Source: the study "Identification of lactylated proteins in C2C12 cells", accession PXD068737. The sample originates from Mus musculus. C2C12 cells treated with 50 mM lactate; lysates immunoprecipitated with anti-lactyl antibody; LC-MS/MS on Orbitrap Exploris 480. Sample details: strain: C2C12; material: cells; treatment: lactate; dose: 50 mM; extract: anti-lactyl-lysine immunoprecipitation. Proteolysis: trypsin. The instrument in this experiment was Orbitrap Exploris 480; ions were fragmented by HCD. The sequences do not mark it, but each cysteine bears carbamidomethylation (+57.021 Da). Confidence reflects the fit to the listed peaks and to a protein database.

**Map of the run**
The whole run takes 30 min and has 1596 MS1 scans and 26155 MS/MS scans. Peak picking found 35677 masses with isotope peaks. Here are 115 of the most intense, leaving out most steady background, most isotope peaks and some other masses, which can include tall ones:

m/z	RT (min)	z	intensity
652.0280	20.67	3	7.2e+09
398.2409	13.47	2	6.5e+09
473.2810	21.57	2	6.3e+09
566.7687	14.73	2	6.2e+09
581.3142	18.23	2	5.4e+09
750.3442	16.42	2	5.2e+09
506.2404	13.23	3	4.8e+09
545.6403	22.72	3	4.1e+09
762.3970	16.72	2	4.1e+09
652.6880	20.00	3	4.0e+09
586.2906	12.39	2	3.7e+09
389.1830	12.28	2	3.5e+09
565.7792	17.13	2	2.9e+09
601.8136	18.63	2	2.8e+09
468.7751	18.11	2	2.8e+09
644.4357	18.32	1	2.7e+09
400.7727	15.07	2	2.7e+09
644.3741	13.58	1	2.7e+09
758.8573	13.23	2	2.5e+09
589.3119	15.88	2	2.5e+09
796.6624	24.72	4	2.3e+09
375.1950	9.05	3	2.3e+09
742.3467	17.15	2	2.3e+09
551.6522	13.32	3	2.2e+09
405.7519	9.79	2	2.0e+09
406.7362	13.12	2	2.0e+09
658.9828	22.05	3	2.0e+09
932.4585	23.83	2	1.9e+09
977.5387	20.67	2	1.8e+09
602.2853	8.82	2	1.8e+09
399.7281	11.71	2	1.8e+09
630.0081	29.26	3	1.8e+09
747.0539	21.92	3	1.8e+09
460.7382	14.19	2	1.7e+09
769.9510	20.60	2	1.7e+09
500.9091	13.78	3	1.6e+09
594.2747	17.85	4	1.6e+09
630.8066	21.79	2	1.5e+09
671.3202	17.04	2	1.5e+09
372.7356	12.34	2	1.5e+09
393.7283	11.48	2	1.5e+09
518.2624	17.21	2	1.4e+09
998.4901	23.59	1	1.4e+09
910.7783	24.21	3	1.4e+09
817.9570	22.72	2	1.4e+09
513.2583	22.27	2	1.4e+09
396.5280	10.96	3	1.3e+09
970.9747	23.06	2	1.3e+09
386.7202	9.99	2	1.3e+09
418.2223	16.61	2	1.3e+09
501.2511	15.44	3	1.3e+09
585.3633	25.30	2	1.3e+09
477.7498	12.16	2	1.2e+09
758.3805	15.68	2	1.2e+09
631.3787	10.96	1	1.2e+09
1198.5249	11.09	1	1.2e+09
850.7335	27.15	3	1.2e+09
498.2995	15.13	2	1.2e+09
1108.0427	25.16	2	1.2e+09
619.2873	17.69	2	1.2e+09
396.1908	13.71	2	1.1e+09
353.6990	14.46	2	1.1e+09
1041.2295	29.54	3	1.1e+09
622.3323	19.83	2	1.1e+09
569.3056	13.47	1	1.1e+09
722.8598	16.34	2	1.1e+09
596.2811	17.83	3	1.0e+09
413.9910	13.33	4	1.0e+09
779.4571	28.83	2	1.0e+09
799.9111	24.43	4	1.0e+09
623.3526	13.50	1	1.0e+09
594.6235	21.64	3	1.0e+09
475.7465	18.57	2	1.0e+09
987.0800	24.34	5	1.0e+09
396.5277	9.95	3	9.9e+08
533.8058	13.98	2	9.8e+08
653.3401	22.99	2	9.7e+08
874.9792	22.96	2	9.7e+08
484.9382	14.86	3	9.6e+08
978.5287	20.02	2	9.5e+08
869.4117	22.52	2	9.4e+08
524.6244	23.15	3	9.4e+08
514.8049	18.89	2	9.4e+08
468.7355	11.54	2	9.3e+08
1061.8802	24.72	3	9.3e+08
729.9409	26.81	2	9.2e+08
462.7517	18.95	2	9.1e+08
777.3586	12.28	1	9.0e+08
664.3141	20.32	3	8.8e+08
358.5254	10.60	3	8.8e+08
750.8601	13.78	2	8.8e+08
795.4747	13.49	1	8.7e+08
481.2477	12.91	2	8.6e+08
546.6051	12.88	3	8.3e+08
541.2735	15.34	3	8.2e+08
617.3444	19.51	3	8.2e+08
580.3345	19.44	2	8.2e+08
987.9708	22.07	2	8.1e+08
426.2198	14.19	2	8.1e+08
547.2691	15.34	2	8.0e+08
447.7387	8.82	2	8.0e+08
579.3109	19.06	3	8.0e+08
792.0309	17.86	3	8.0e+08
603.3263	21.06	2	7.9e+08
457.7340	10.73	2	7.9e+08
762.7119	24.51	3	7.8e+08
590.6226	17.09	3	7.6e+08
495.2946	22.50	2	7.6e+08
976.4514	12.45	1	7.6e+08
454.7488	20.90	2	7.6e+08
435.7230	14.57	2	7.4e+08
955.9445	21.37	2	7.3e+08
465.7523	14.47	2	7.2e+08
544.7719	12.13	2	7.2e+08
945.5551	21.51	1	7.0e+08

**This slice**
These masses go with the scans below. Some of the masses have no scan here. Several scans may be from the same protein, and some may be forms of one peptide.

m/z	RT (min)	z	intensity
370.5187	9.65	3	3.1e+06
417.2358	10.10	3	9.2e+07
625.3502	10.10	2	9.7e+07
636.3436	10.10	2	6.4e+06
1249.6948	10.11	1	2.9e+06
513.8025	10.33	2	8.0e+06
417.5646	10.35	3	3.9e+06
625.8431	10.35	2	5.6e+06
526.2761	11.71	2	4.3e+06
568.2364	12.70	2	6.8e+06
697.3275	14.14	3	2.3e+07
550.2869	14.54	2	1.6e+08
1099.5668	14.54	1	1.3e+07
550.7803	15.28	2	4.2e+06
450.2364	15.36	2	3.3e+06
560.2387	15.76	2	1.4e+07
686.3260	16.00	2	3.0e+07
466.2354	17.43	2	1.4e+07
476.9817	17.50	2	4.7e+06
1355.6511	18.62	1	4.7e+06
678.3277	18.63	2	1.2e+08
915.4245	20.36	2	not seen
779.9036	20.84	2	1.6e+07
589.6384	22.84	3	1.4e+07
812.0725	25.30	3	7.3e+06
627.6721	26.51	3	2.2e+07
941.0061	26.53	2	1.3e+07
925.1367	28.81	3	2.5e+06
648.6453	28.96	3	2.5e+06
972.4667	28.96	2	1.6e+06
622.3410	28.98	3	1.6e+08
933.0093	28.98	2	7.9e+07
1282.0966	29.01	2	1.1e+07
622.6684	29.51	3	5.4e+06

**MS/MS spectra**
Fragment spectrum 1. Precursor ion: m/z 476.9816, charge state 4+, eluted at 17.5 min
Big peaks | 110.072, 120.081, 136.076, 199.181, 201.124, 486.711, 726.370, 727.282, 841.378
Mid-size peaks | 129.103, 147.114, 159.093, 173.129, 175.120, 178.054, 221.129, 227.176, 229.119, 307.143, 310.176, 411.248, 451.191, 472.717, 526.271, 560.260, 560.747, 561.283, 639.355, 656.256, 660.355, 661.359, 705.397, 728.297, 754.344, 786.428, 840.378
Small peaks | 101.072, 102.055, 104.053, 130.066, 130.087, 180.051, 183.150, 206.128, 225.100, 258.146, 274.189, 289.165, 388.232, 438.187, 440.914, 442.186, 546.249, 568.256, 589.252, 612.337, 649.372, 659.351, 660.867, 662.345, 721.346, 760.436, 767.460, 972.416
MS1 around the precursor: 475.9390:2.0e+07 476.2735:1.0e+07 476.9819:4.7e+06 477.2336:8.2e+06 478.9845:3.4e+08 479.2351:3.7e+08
Rank 1: no confident match

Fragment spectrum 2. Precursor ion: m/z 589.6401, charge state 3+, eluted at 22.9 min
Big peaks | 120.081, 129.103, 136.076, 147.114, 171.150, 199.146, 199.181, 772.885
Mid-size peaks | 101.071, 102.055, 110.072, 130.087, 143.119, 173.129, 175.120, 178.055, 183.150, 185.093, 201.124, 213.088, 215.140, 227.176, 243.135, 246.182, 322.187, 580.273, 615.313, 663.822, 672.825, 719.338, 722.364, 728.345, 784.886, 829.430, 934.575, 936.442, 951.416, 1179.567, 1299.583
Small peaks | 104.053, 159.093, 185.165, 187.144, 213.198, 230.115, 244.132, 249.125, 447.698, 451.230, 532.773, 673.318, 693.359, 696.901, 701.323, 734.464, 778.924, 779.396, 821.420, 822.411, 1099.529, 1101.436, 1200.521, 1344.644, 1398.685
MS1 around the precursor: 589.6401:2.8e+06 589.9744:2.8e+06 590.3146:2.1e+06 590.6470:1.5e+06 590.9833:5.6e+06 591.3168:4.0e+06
Rank 1: VVIEFN[+0.9840]KDQLEEFR [99%]
Marked peaks: y_1 at 175.120, y_2 at 322.187, y_3 at 451.230, y_4 at 580.273, y_5 at 693.359, y_6 at 821.420, y_7 at 936.442, y_8++ at 532.773, y_9 at 1179.567, y_10++ at 663.822, y_11++ at 728.345, y_12++ at 784.886, b_2 at 199.146, y_11-H2O++ at 719.338, a_2 at 171.150, Q immonium at 101.071, E immonium at 102.055, F immonium at 120.081

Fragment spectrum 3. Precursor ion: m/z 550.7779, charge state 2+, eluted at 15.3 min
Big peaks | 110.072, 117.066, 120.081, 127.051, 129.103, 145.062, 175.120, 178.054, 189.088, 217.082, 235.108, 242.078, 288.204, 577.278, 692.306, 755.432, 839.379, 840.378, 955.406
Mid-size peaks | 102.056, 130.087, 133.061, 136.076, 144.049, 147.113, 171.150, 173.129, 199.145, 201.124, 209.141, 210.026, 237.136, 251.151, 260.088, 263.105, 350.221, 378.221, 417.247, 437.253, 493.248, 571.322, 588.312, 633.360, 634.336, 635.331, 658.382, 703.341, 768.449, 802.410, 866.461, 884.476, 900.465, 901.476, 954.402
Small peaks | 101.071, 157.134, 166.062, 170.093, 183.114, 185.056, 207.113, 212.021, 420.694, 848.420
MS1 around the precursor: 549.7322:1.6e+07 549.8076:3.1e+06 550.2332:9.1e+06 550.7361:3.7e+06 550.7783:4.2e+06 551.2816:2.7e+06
Rank 1: SQ[+0.9840]EPPVDLSK [70%] / anything else [30%]
Marked peaks: y_1 at 147.113, y_6 at 658.382, y_7 at 755.432, y_7++ at 378.221, y_8 at 884.476, b_2 at 217.082, y_1-H2O at 129.103, y_1-NH3 at 130.087, y_8-H2O at 866.461, a_2 at 189.088, E immonium at 102.056

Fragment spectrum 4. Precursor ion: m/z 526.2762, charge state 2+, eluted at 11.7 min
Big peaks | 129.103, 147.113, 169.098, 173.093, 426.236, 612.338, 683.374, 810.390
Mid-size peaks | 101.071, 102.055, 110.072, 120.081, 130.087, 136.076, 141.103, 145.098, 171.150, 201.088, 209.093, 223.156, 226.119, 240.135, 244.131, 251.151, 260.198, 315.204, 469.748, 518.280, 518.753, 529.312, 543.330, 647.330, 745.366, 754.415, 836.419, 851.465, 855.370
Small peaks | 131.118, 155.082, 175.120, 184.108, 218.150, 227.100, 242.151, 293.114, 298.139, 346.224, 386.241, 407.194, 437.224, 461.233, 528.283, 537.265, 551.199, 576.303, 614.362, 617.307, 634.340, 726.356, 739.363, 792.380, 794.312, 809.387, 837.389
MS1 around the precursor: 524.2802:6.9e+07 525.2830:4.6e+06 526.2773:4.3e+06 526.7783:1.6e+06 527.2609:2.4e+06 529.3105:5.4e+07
Rank 1: AEPAAPQ[+0.9840]APAK [98%]
Marked peaks: y_1 at 147.113, y_2 at 218.150, y_3 at 315.204, y_4 at 386.241, y_6 at 612.338, y_7 at 683.374, y_8 at 754.415, y_9 at 851.465, y_9++ at 426.236, b_2 at 201.088, b_3 at 298.139, b_6 at 537.265, y_1-H2O at 129.103, y_1-NH3 at 130.087, a_2 at 173.093, internal PAA at 240.135, E immonium at 102.055

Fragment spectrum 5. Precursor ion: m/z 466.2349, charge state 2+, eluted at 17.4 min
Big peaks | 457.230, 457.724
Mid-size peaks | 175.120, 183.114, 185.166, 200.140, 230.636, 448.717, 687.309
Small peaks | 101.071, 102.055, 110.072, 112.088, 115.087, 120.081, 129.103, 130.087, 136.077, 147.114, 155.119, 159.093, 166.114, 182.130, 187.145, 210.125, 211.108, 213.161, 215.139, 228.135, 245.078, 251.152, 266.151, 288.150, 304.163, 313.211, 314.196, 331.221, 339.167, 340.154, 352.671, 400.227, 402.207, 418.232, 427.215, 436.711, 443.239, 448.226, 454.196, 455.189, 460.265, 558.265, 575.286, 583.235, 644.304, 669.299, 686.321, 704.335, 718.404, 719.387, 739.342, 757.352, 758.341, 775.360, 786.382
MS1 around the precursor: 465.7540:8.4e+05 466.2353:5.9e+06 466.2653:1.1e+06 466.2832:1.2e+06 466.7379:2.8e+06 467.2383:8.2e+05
Rank 1: QVEAGNTGR [90%]
Marked peaks: y_1 at 175.120, y_6 at 575.286, y_6++ at 288.150, y_7 at 704.335, y_7++ at 352.671, y_8++ at 402.207, b_2 at 228.135, b_8 at 757.352, y_6-NH3 at 558.265, y_7-H2O at 686.321, y_7-NH3 at 687.309, y_8-NH3 at 786.382, b_2-H2O at 210.125, b_2-NH3 at 211.108, b_3-H2O at 339.167, b_3-NH3 at 340.154, b_8-H2O at 739.342, a_1 at 101.071, a_2 at 200.140, precursor-H2O++ at 457.230, precursor-NH3++ at 457.724, E immonium at 102.055, R-NH3 immonium at 112.088

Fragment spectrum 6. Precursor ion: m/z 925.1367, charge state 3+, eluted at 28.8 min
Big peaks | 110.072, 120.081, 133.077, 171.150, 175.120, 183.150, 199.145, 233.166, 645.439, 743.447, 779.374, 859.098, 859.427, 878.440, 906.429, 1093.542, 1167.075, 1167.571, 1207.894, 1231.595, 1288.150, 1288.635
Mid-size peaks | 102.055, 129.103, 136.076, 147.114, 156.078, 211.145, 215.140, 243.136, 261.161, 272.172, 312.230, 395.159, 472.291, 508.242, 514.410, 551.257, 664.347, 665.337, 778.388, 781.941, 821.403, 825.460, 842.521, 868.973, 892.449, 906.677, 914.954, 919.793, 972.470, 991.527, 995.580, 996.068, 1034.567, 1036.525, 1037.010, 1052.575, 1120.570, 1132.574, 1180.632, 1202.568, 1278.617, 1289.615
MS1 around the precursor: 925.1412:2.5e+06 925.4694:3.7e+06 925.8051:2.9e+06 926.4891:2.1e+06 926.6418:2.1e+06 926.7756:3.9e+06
Compared with scan 2, this peptide measures about 1006.49 Da heavier. Shared peaks include scan 2's b_2 and y_1. Moved by the same mass, divided by the ion's charge: that scan's y_10++ to 1167.075 (y_18++ here), y_11++ to 1231.595 (y_19++ here), y_12++ to 1288.150 (y_20++ here).
Rank 1: VVIEFNKDQLEEFREAFELFDR [90%]
Marked peaks: y_1 at 175.120, y_10++ at 665.337, y_14++ at 914.954, y_15++ at 972.470, y_16++ at 1036.525, y_17++ at 1093.542, y_18++ at 1167.075, y_19++ at 1231.595, y_19+++ at 821.403, y_20++ at 1288.150, y_20+++ at 859.098, b_2 at 199.145, b_3 at 312.230, y_14-NH3++ at 906.429, a_2 at 171.150, E immonium at 102.055, F immonium at 120.081, y_20+++ 13C at 859.427, y_18++ 13C at 1167.571

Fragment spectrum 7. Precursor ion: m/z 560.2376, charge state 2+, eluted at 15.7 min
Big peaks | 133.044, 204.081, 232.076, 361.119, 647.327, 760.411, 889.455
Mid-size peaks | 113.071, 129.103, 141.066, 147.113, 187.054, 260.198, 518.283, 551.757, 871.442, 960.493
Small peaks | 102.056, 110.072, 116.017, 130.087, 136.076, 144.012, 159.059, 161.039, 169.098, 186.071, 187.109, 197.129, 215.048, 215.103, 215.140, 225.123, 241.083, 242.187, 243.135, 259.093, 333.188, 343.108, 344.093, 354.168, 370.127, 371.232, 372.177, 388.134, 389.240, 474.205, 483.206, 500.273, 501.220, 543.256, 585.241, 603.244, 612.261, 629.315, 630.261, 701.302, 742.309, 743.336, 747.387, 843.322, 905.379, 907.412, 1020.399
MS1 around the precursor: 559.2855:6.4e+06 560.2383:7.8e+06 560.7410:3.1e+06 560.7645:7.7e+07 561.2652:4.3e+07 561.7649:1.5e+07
Rank 1: VDYGEYMDK [90%]
Marked peaks: y_1 at 147.113, y_6 at 742.309, y_7 at 905.379, y_8 at 1020.399, b_2 at 215.103, y_1-H2O at 129.103, y_1-NH3 at 130.087, a_2 at 187.109, E immonium at 102.056, Y immonium at 136.076
Another precursor seems to contribute: CAELEEELK/2 at m/z 560.77, with b_2 at 232.076, y_2 at 260.198, b_3 at 361.119, y_3 at 389.240, b_4 at 474.205, y_4 at 518.283, b_5 at 603.244, y_5 at 647.327, y_6 at 760.411, y_7 at 889.455, y_8 at 960.493

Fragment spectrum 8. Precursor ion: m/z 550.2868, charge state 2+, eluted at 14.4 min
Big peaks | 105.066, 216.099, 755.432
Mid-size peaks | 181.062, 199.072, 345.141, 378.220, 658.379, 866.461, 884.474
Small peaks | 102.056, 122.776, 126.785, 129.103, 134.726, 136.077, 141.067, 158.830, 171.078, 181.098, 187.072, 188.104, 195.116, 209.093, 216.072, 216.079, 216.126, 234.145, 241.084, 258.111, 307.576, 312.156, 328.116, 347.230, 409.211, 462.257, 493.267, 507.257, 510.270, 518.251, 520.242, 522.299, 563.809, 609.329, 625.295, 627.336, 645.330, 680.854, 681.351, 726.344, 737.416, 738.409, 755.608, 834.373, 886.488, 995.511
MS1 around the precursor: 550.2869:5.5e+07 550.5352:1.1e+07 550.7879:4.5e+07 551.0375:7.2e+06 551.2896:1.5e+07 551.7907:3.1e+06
Rank 1: SQEPPVDLSK [99%]
Marked peaks: y_2 at 234.145, y_3 at 347.230, y_4 at 462.257, y_6 at 658.379, y_7 at 755.432, y_7++ at 378.220, y_8 at 884.474, b_2 at 216.099, b_3 at 345.141, y_1-H2O at 129.103, y_7-H2O at 737.416, y_7-NH3 at 738.409, y_8-H2O at 866.461, y_9-NH3 at 995.511, b_2-NH3 at 199.072, b_3-NH3 at 328.116, a_2 at 188.104, internal QE at 258.111, internal PVD at 312.156, internal PPVD at 409.211, internal PPVDLS at 609.329, E immonium at 102.056

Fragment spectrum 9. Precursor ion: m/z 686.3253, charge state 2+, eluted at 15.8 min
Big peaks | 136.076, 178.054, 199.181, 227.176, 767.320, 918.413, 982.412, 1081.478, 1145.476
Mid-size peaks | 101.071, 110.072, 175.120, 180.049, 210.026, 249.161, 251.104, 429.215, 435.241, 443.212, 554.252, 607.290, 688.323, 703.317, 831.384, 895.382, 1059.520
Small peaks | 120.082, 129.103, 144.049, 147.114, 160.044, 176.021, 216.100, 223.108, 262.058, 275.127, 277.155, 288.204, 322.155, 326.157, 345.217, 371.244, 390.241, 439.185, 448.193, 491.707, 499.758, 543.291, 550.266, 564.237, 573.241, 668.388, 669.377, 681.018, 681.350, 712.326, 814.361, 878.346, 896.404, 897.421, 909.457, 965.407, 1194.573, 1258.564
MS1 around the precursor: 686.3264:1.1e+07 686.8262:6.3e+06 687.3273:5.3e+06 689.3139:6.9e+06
Rank 1: ILYSQCGDLM[+15.9949]R [99%]
Marked peaks: y_1 at 175.120, y_2 at 322.155, y_3 at 435.241, y_4 at 550.266, y_5 at 607.290, y_6 at 767.320, y_7 at 895.382, y_7++ at 448.193, y_8 at 982.412, y_8++ at 491.707, y_9 at 1145.476, y_9++ at 573.241, y_10 at 1258.564, b_2 at 227.176, b_3 at 390.241, y_3-CH4SO at 371.244, y_5-CH4SO at 543.291, y_6-CH4SO at 703.317, y_7-CH4SO at 831.384, y_7-NH3 at 878.346, y_7-H2O++ at 439.185, y_8-CH4SO at 918.413, y_9-CH4SO at 1081.478, y_9-H2O++ at 564.237, a_2 at 199.181, internal SQ at 216.100, internal YS-CO at 223.108, internal LY-CO at 249.161, internal YS at 251.104, internal LY at 277.155, Q immonium at 101.071, Y immonium at 136.076

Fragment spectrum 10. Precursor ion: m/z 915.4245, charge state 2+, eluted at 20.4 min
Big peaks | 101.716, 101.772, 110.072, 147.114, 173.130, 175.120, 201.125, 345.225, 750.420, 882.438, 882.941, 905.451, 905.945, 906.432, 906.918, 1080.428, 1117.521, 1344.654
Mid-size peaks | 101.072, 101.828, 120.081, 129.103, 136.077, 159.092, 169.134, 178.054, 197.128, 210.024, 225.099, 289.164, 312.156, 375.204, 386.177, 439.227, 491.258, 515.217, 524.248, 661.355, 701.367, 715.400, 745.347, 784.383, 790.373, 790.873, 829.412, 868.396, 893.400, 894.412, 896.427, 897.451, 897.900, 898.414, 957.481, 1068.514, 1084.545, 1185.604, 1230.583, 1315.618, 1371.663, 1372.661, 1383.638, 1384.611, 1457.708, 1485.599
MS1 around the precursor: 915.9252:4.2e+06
Rank 1: NRDQ[+0.9840]GTYEDYLEGLR [20%] / N[+0.9840]RDQGTYEDYLEGLR [15%] / anything else [65%]
The fragments leave the site open.
Marked peaks (top candidate): y_1 at 175.120, y_3 at 345.225, y_6 at 750.420, y_11 at 1315.618, b_3 at 386.177, b_4 at 515.217, b_9 at 1080.428, b_12 at 1485.599, precursor-NH3++ at 906.918, Y immonium at 136.077

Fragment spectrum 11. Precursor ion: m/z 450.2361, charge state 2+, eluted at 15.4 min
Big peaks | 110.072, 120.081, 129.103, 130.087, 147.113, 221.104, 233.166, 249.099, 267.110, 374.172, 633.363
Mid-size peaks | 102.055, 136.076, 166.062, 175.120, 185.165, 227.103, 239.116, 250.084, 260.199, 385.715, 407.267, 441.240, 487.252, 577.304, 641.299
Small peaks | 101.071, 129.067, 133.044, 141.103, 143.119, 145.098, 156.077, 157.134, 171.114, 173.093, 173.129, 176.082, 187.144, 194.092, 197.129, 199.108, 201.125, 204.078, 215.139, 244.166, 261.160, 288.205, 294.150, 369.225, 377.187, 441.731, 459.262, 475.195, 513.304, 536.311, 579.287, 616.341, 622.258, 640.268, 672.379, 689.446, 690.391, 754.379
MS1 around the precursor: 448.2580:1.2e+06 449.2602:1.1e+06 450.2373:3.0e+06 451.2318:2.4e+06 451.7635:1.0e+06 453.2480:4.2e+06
Rank 1: EIMEHIK [25%] / ELMEHLK [25%] / anything else [50%]
The I/L forms fit the peaks equally well.
Marked peaks (top candidate): y_1 at 147.113, y_2 at 260.199, y_6++ at 385.715, b_3 at 374.172, b_5 at 640.268, b_6++ at 377.187, y_1-H2O at 129.103, y_1-NH3 at 130.087, b_5-H2O at 622.258, a_1 at 102.055, a_2 at 215.139, precursor-NH3++ at 441.731, H immonium at 110.072

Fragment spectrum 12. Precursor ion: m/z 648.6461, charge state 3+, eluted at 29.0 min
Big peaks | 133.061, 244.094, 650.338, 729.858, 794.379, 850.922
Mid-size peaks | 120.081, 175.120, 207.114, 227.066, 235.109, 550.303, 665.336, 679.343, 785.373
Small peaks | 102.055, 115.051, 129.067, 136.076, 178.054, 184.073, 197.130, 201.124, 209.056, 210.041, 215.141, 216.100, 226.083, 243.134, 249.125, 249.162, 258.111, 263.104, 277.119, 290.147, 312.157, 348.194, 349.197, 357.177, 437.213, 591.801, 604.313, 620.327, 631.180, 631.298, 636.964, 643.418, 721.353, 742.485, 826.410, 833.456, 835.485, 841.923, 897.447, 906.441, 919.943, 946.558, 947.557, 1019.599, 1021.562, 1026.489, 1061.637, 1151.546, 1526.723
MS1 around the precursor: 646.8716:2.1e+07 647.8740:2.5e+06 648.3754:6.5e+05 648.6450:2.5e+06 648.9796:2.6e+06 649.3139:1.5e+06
Rank 1: DQLEEFREAFELFDR [99%]
Marked peaks: y_1 at 175.120, y_2 at 290.147, y_3 at 437.213, y_4 at 550.303, y_5 at 679.343, y_6 at 826.410, y_7 at 897.447, y_8 at 1026.489, y_9++ at 591.801, y_10++ at 665.336, y_11++ at 729.858, y_12++ at 794.379, y_13++ at 850.922, b_2 at 244.094, b_3 at 357.177, y_12-H2O++ at 785.373, y_13-H2O++ at 841.923, y_14-NH3++ at 906.441, b_2-H2O at 226.083, b_2-NH3 at 227.066, a_2 at 216.100, internal LE-CO at 215.141, internal FD-CO at 235.109, internal LE at 243.134, internal EF-CO at 249.125, internal FD at 263.104, internal EF at 277.119, E immonium at 102.055, F immonium at 120.081

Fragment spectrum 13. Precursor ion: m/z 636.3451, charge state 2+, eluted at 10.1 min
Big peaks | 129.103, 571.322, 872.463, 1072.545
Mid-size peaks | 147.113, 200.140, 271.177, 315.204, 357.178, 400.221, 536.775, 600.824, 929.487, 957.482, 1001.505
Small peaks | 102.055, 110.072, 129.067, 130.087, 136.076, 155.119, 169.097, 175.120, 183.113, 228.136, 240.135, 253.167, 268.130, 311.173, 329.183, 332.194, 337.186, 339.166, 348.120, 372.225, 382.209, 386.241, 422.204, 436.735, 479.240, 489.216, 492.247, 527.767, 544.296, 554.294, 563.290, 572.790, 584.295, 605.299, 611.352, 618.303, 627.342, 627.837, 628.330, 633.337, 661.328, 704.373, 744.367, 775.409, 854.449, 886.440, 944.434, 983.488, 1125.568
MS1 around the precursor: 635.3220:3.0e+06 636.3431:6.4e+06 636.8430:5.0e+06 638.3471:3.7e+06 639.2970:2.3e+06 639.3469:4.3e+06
Rank 1: not identified

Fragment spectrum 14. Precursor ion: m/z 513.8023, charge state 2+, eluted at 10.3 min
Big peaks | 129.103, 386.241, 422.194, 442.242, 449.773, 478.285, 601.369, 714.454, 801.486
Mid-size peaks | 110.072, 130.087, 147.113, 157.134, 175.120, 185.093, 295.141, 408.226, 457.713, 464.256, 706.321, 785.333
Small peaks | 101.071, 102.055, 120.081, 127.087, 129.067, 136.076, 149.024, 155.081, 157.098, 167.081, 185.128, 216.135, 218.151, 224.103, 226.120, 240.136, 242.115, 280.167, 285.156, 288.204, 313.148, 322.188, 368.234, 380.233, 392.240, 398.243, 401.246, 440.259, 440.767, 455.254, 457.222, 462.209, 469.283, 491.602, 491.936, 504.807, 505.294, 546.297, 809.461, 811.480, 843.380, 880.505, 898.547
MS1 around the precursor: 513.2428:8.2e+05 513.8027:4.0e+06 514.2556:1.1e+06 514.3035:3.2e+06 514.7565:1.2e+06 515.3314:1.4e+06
Rank 1: AGPSISKPAAK [99%]
Marked peaks: y_1 at 147.113, y_2 at 218.151, y_4 at 386.241, y_6 at 601.369, y_7 at 714.454, y_8 at 801.486, y_8++ at 401.246, y_9 at 898.547, y_9++ at 449.773, y_10++ at 478.285, b_2 at 129.067, b_3 at 226.120, b_4 at 313.148, b_9 at 809.461, y_1-H2O at 129.103, y_1-NH3 at 130.087, y_8-H2O++ at 392.240, y_9-H2O++ at 440.767, y_10-H2O++ at 469.283, b_4-H2O at 295.141, b_5-H2O at 408.226, a_2 at 101.071, a_4 at 285.156, precursor-NH3++ at 505.294, internal GP-CO at 127.087, internal GP at 155.081, internal PS-CO at 157.098, internal PS-H2O at 167.081, internal PS at 185.093, internal SK at 216.135, internal GPS-H2O at 224.103, internal PAA at 240.136, internal GPS at 242.115

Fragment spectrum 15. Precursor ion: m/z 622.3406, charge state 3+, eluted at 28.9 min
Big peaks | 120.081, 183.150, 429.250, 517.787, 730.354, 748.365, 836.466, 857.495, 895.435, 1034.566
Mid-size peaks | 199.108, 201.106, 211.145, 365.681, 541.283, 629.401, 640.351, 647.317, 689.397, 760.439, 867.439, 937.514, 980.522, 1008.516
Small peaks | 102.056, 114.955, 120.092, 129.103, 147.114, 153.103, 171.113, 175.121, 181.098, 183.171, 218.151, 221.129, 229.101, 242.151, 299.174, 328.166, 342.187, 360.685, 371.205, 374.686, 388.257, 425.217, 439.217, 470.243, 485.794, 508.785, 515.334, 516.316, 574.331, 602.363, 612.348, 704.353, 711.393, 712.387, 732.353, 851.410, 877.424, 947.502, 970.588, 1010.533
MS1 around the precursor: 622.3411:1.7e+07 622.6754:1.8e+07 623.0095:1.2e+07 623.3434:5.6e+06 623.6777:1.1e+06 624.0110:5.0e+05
Rank 1: RVDFETFLPMLQAVAK [99%]
Marked peaks: y_1 at 147.114, y_2 at 218.151, y_4 at 388.257, y_5 at 516.316, y_6 at 629.401, y_7 at 760.439, y_8 at 857.495, y_8++ at 429.250, y_9 at 970.588, y_9++ at 485.794, b_3 at 371.205, b_5 at 647.317, b_6 at 748.365, b_6++ at 374.686, b_7 at 895.435, b_8 at 1008.516, y_1-H2O at 129.103, b_6-H2O at 730.354, b_6-H2O++ at 365.681, b_7-H2O at 877.424, b_7-H2O++ at 439.217, a_7 at 867.439, a_8 at 980.522, internal AV at 171.113, internal LP-CO at 183.150, internal PM-CO at 201.106, internal LP at 211.145, internal PM at 229.101, internal LQ at 242.151, internal QAV at 299.174, internal LPM at 342.187, internal PMLQ at 470.243, internal PMLQA at 541.283, internal PMLQAV at 640.351, E immonium at 102.056, F immonium at 120.081

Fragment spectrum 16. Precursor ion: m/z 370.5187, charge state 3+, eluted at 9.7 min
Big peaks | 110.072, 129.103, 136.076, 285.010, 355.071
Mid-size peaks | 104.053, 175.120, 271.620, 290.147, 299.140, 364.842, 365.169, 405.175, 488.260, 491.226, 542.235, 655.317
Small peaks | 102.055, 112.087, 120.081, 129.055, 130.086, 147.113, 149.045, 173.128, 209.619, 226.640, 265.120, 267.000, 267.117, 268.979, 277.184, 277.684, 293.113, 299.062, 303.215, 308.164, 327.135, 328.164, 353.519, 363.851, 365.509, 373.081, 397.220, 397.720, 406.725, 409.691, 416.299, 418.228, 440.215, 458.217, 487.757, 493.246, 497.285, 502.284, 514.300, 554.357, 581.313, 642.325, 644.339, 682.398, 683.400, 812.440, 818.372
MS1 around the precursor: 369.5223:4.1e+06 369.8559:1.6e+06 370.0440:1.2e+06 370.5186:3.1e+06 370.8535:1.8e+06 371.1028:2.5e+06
Rank 1: KYYLHDDR [99%]
Marked peaks: y_1 at 175.120, y_2 at 290.147, y_3 at 405.175, y_4 at 542.235, y_4++ at 271.620, y_5 at 655.317, y_5++ at 328.164, y_6 at 818.372, y_6++ at 409.691, y_7++ at 491.226, precursor-NH3+++ at 364.842, H immonium at 110.072, R-NH3 immonium at 112.087, Y immonium at 136.076

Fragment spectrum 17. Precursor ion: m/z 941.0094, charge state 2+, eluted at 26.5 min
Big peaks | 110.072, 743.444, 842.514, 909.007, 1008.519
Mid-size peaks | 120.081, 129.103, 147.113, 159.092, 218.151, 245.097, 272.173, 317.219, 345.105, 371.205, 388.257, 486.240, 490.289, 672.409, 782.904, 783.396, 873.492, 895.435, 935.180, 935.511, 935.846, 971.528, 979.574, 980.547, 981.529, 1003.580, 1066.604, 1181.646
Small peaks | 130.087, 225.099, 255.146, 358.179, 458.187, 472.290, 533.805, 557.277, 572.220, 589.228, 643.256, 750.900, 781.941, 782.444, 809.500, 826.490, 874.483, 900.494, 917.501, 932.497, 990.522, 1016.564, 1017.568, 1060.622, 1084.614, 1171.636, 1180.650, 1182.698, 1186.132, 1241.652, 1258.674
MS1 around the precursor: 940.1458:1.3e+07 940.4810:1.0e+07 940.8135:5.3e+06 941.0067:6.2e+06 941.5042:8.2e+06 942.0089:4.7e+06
Against scan 15, this peptide measures about 16.00 Da heavier. The peaks in common include scan 15's b_3, b_7, b_8, y_1, y_2 and y_4. Shifted by that mass: that scan's y_8 to 873.492.
Rank 1: RVDFETFLPM[+15.9949]LQAVAK [90%]
Marked peaks: y_1 at 147.113, y_2 at 218.151, y_3 at 317.219, y_4 at 388.257, y_8 at 873.492, b_3 at 371.205, b_7 at 895.435, b_8 at 1008.519, b_13++ at 782.904, y_1-H2O at 129.103, y_1-NH3 at 130.087, precursor-CH4SO++ at 909.007, precursor-NH3++ at 932.497, internal LPM[+15.9949] at 358.179, internal PM[+15.9949]LQ at 486.240, internal PM[+15.9949]LQA at 557.277, F immonium at 120.081

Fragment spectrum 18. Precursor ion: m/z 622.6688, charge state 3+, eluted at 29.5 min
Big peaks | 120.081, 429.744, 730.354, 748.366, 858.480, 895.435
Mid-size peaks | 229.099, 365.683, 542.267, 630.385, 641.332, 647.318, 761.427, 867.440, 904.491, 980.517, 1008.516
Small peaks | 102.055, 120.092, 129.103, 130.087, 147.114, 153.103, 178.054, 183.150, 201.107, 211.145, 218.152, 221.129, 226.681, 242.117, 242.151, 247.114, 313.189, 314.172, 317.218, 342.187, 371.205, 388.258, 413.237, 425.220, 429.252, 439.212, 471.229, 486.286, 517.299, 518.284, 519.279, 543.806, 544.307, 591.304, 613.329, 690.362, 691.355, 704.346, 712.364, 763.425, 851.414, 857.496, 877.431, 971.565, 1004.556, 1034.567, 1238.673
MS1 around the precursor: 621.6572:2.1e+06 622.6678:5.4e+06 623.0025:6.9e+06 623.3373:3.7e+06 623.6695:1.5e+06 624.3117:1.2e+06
Compared with scan 15, the neutral mass is about 0.98 Da heavier. Recurring here: scan 15's b_3, b_5, b_6, b_7, b_8, y_1, y_2 and y_4. Moved by the same mass, divided by the ion's charge: scan 15's y_5 to 517.299, y_6 to 630.385, y_7 to 761.427, y_8 to 858.480, y_8++ to 429.744.
Rank 1: RVDFETFLPMLQ[+0.9840]AVAK [99%]
Marked peaks: y_1 at 147.114, y_2 at 218.152, y_3 at 317.218, y_4 at 388.258, y_5 at 517.299, y_6 at 630.385, y_7 at 761.427, y_8 at 858.480, y_8++ at 429.744, y_9 at 971.565, y_9++ at 486.286, b_3 at 371.205, b_5 at 647.318, b_6 at 748.366, b_7 at 895.435, b_8 at 1008.516, y_1-H2O at 129.103, y_1-NH3 at 130.087, b_6-H2O at 730.354, b_6-H2O++ at 365.683, b_7-H2O at 877.431, b_7-H2O++ at 439.212, a_7 at 867.440, internal LP-CO at 183.150, internal LP at 211.145, internal AVA at 242.151, internal LQ[+0.9840]A at 314.172, internal LPM at 342.187, internal PMLQ[+0.9840] at 471.229, internal PMLQ[+0.9840]A at 542.267, internal PMLQ[+0.9840]AV at 641.332, E immonium at 102.055, F immonium at 120.081

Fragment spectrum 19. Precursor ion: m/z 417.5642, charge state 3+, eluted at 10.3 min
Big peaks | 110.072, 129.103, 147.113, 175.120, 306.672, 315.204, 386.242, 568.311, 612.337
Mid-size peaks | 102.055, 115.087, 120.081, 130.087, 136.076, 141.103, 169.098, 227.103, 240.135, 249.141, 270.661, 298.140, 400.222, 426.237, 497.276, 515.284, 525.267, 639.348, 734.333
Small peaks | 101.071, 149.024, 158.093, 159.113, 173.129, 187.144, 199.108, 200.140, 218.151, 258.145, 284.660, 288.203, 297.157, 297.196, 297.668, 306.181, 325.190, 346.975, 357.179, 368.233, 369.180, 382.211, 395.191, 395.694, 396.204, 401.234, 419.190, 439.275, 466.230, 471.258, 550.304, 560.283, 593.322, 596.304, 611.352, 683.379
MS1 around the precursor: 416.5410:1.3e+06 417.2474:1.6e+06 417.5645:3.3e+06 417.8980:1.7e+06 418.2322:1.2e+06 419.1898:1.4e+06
Relative to scan 4, the neutral mass is about 199.13 Da heavier. The peaks in common include scan 4's y_1, y_2, y_3, y_4, y_6, y_7 and y_9++. Shifted by that mass: that scan's b_2 to 400.222 (b_4 here), b_3 to 497.276 (b_5 here).
Rank 1: AKAEPAAPQ[+0.9840]APAK [99%]
Marked peaks: y_1 at 147.113, y_2 at 218.151, y_3 at 315.204, y_4 at 386.242, y_5 at 515.284, y_5++ at 258.145, y_6 at 612.337, y_6++ at 306.672, y_7 at 683.379, y_9++ at 426.237, b_2 at 200.140, b_4 at 400.222, b_5 at 497.276, b_5++ at 249.141, b_6 at 568.311, b_6++ at 284.660, b_7 at 639.348, y_1-H2O at 129.103, y_1-NH3 at 130.087, y_3-H2O at 297.196, y_4-H2O at 368.233, b_4-H2O at 382.211, b_5-H2O++ at 240.135, b_6-H2O at 550.304, a_7 at 611.352, internal PA-CO at 141.103, internal PA at 169.098, internal EP-CO at 199.108, internal EP at 227.103, internal AEP at 298.140, internal AEPA at 369.180, internal PAAPQ[+0.9840] at 466.230, E immonium at 102.055

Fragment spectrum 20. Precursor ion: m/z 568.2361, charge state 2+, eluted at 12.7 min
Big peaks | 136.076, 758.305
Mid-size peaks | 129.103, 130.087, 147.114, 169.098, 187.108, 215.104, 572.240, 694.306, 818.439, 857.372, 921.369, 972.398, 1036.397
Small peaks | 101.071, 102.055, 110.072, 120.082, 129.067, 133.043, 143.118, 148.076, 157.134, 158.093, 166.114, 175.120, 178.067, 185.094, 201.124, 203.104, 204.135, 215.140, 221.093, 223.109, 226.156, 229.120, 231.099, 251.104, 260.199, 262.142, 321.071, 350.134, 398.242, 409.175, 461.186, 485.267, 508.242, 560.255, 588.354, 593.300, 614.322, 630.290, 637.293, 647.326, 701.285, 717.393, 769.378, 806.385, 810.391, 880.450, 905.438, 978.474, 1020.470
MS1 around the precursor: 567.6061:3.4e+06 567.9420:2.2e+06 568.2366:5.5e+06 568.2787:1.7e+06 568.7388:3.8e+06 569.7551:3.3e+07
Against scan 7, the neutral mass is about 16.00 Da heavier. Shared peaks include that scan's b_2 and y_1. Moved by the same mass: scan 7's y_6 to 758.305, y_7 to 921.369, y_8 to 1036.397.
Rank 1: VDYGEYM[+15.9949]DK [99%]
Marked peaks: y_1 at 147.114, y_2 at 262.142, y_3 at 409.175, y_4 at 572.240, y_5 at 701.285, y_6 at 758.305, y_7 at 921.369, y_7++ at 461.186, y_8 at 1036.397, b_2 at 215.104, y_1-H2O at 129.103, y_1-NH3 at 130.087, y_4-CH4SO at 508.242, y_6-CH4SO at 694.306, y_7-CH4SO at 857.372, y_8-CH4SO at 972.398, a_2 at 187.108, internal YG at 221.093, internal YGE at 350.134, E immonium at 102.055, Y immonium at 136.076

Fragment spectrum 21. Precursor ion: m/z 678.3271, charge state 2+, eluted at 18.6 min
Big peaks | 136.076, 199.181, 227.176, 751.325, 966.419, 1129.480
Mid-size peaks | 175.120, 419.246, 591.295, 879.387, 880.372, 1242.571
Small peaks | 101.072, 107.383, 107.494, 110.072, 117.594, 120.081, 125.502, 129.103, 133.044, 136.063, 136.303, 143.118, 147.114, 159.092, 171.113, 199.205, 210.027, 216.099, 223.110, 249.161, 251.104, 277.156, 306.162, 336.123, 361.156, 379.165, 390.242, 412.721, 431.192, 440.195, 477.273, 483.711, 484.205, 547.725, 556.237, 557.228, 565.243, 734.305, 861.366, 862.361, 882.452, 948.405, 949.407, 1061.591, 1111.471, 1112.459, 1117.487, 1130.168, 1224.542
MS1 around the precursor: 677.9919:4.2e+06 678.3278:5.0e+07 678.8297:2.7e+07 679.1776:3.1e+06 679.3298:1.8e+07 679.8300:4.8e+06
Against scan 9, the neutral mass is about 16.00 Da lighter. Shared peaks include that scan's b_2, b_3 and y_1. Shifted by that mass: scan 9's y_2 to 306.162, y_3 to 419.246, y_5 to 591.295, y_6 to 751.325, y_7 to 879.387.
Rank 1: ILYSQCGDLMR [99%]
Marked peaks: y_1 at 175.120, y_2 at 306.162, y_3 at 419.246, y_5 at 591.295, y_6 at 751.325, y_7 at 879.387, y_7++ at 440.195, y_8 at 966.419, y_8++ at 483.711, y_9 at 1129.480, y_9++ at 565.243, y_10 at 1242.571, b_2 at 227.176, b_3 at 390.242, b_4 at 477.273, y_6-NH3 at 734.305, y_7-H2O at 861.366, y_7-NH3 at 862.361, y_7-H2O++ at 431.192, y_8-H2O at 948.405, y_9-H2O at 1111.471, y_9-NH3 at 1112.459, y_9-H2O++ at 556.237, a_2 at 199.181, internal SQ at 216.099, internal YS-CO at 223.110, internal LY-CO at 249.161, internal YS at 251.104, internal LY at 277.156, internal YSQ at 379.165, Q immonium at 101.072, C(cam) immonium at 133.044, Y immonium at 136.076

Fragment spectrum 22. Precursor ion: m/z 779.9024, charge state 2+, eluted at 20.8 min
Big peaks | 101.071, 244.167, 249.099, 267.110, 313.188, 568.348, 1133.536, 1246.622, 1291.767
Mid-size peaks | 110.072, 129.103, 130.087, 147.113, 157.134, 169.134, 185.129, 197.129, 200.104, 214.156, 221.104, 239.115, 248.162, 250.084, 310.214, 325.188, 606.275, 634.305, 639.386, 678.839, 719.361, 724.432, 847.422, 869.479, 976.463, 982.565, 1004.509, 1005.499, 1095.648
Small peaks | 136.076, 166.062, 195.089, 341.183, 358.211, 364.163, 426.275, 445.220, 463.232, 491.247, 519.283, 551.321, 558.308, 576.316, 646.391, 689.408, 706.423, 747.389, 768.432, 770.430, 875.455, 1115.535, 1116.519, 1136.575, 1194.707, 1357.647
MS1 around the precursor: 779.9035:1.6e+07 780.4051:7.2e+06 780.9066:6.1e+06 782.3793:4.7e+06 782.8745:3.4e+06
Rank 1: QAILFPNEEPSWK [90%]
Marked peaks: y_1 at 147.113, y_9 at 1133.536, y_10 at 1246.622, b_2 at 200.104, b_3 at 313.188, b_4 at 426.275, y_1-H2O at 129.103, y_1-NH3 at 130.087, y_9-H2O at 1115.535, y_9-NH3 at 1116.519, a_1 at 101.071

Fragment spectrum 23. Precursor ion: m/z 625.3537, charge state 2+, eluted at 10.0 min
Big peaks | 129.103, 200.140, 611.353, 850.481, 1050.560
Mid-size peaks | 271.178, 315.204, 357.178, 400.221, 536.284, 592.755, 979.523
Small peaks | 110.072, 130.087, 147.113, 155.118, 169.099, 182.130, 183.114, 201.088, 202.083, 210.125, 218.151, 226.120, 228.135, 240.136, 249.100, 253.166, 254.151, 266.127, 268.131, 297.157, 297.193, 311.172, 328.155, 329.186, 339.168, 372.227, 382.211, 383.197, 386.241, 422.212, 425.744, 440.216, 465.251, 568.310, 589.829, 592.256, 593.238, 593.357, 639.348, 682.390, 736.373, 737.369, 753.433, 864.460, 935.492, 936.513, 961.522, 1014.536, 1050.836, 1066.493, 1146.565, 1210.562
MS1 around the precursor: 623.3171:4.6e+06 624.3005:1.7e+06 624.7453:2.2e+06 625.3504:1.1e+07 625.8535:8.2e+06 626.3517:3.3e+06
Relative to scan 19, the neutral mass is about 0.98 Da lighter. The peaks in common include scan 19's b_2, b_4, b_6, b_7, y_1, y_2, y_3 and y_4. Moved by the same mass, divided by the ion's charge: scan 19's y_6 to 611.353, y_7 to 682.390, y_9++ to 425.744.
Rank 1: AKAEPAAPQAPAK [99%]
Marked peaks: y_1 at 147.113, y_2 at 218.151, y_3 at 315.204, y_4 at 386.241, y_6 at 611.353, y_7 at 682.390, y_8 at 753.433, y_9 at 850.481, y_9++ at 425.744, y_10 at 979.523, y_11 at 1050.560, y_12++ at 589.829, b_2 at 200.140, b_3 at 271.178, b_4 at 400.221, b_6 at 568.310, b_7 at 639.348, b_9 at 864.460, b_10 at 935.492, y_1-H2O at 129.103, y_1-NH3 at 130.087, y_3-H2O at 297.193, y_10-H2O at 961.522, b_2-H2O at 182.130, b_2-NH3 at 183.114, b_3-H2O at 253.166, b_3-NH3 at 254.151, b_4-H2O at 382.211, b_4-NH3 at 383.197, b_7-H2O++ at 311.172, b_11-H2O at 1014.536, a_4 at 372.227, internal PA at 169.099, internal AE at 201.088, internal PQ at 226.120, internal PAA at 240.136, internal APQ at 297.157, internal PAAPQA at 536.284

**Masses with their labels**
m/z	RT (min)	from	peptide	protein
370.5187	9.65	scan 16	KYYLHDDR	Thrap3
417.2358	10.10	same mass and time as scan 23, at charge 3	AKAEPAAPQAPAK	Myl6b
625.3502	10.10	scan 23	AKAEPAAPQAPAK	Myl6b
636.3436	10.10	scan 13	unlabelled	-
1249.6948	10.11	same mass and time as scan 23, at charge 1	AKAEPAAPQAPAK	Myl6b
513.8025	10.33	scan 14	AGPSISKPAAK	Myl6b
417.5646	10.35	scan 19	AKAEPAAPQ[+0.9840]APAK	Myl6b
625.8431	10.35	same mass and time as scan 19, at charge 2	AKAEPAAPQ[+0.9840]APAK	Myl6b
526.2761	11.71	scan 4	AEPAAPQ[+0.9840]APAK	Myl6b
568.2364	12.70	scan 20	VDYGEYM[+15.9949]DK	Ssbp1
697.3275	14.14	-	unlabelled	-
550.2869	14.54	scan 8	SQEPPVDLSK	Myl6b
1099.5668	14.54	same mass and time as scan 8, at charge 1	SQEPPVDLSK	Myl6b
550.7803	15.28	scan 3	SQ[+0.9840]EPPVDLSK (uncertain)	Myl6b, if the peptide is right
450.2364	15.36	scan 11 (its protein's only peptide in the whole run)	EIMEHIK (only a guess)	Mrps25 (or a close relative), if the peptide is right (rests on one peptide)
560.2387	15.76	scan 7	VDYGEYMDK	Ssbp1
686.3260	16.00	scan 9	ILYSQCGDLM[+15.9949]R	Myl6b
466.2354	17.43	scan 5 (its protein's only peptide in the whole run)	QVEAGNTGR	Eps15 (rests on one peptide)
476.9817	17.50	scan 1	unlabelled	-
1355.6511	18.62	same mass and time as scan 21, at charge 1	ILYSQCGDLMR	Myl6b
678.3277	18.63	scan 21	ILYSQCGDLMR	Myl6b
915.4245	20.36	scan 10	NRDQ[+0.9840]GTYEDYLEGLR (only a guess)	Myl6b, if the peptide is right
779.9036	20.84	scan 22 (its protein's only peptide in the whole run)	QAILFPNEEPSWK	Trpm3 (rests on one peptide)
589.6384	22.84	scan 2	VVIEFN[+0.9840]KDQLEEFR	Myl6b
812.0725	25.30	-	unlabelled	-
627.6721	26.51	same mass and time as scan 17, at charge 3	RVDFETFLPM[+15.9949]LQAVAK	Myl6b
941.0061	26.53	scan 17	RVDFETFLPM[+15.9949]LQAVAK	Myl6b
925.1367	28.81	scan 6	VVIEFNKDQLEEFREAFELFDR	Myl6b
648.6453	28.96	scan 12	DQLEEFREAFELFDR	Myl6b
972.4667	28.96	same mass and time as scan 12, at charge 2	DQLEEFREAFELFDR	Myl6b
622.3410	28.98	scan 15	RVDFETFLPMLQAVAK	Myl6b
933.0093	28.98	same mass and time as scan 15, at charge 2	RVDFETFLPMLQAVAK	Myl6b
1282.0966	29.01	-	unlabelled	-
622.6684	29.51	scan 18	RVDFETFLPMLQ[+0.9840]AVAK	Myl6b

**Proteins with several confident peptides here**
- Scans 2, 4, 6, 8, 9, 12, 14, 15, 17, 18, 19, 21 and 23: 9 peptides of Myosin light chain 6B (Myl6b, Q8CI43). These scans cover residues 13-23, 33-77, 83-93 and 120-135 of its 207 residues. Scans 3 and 10 may belong here too.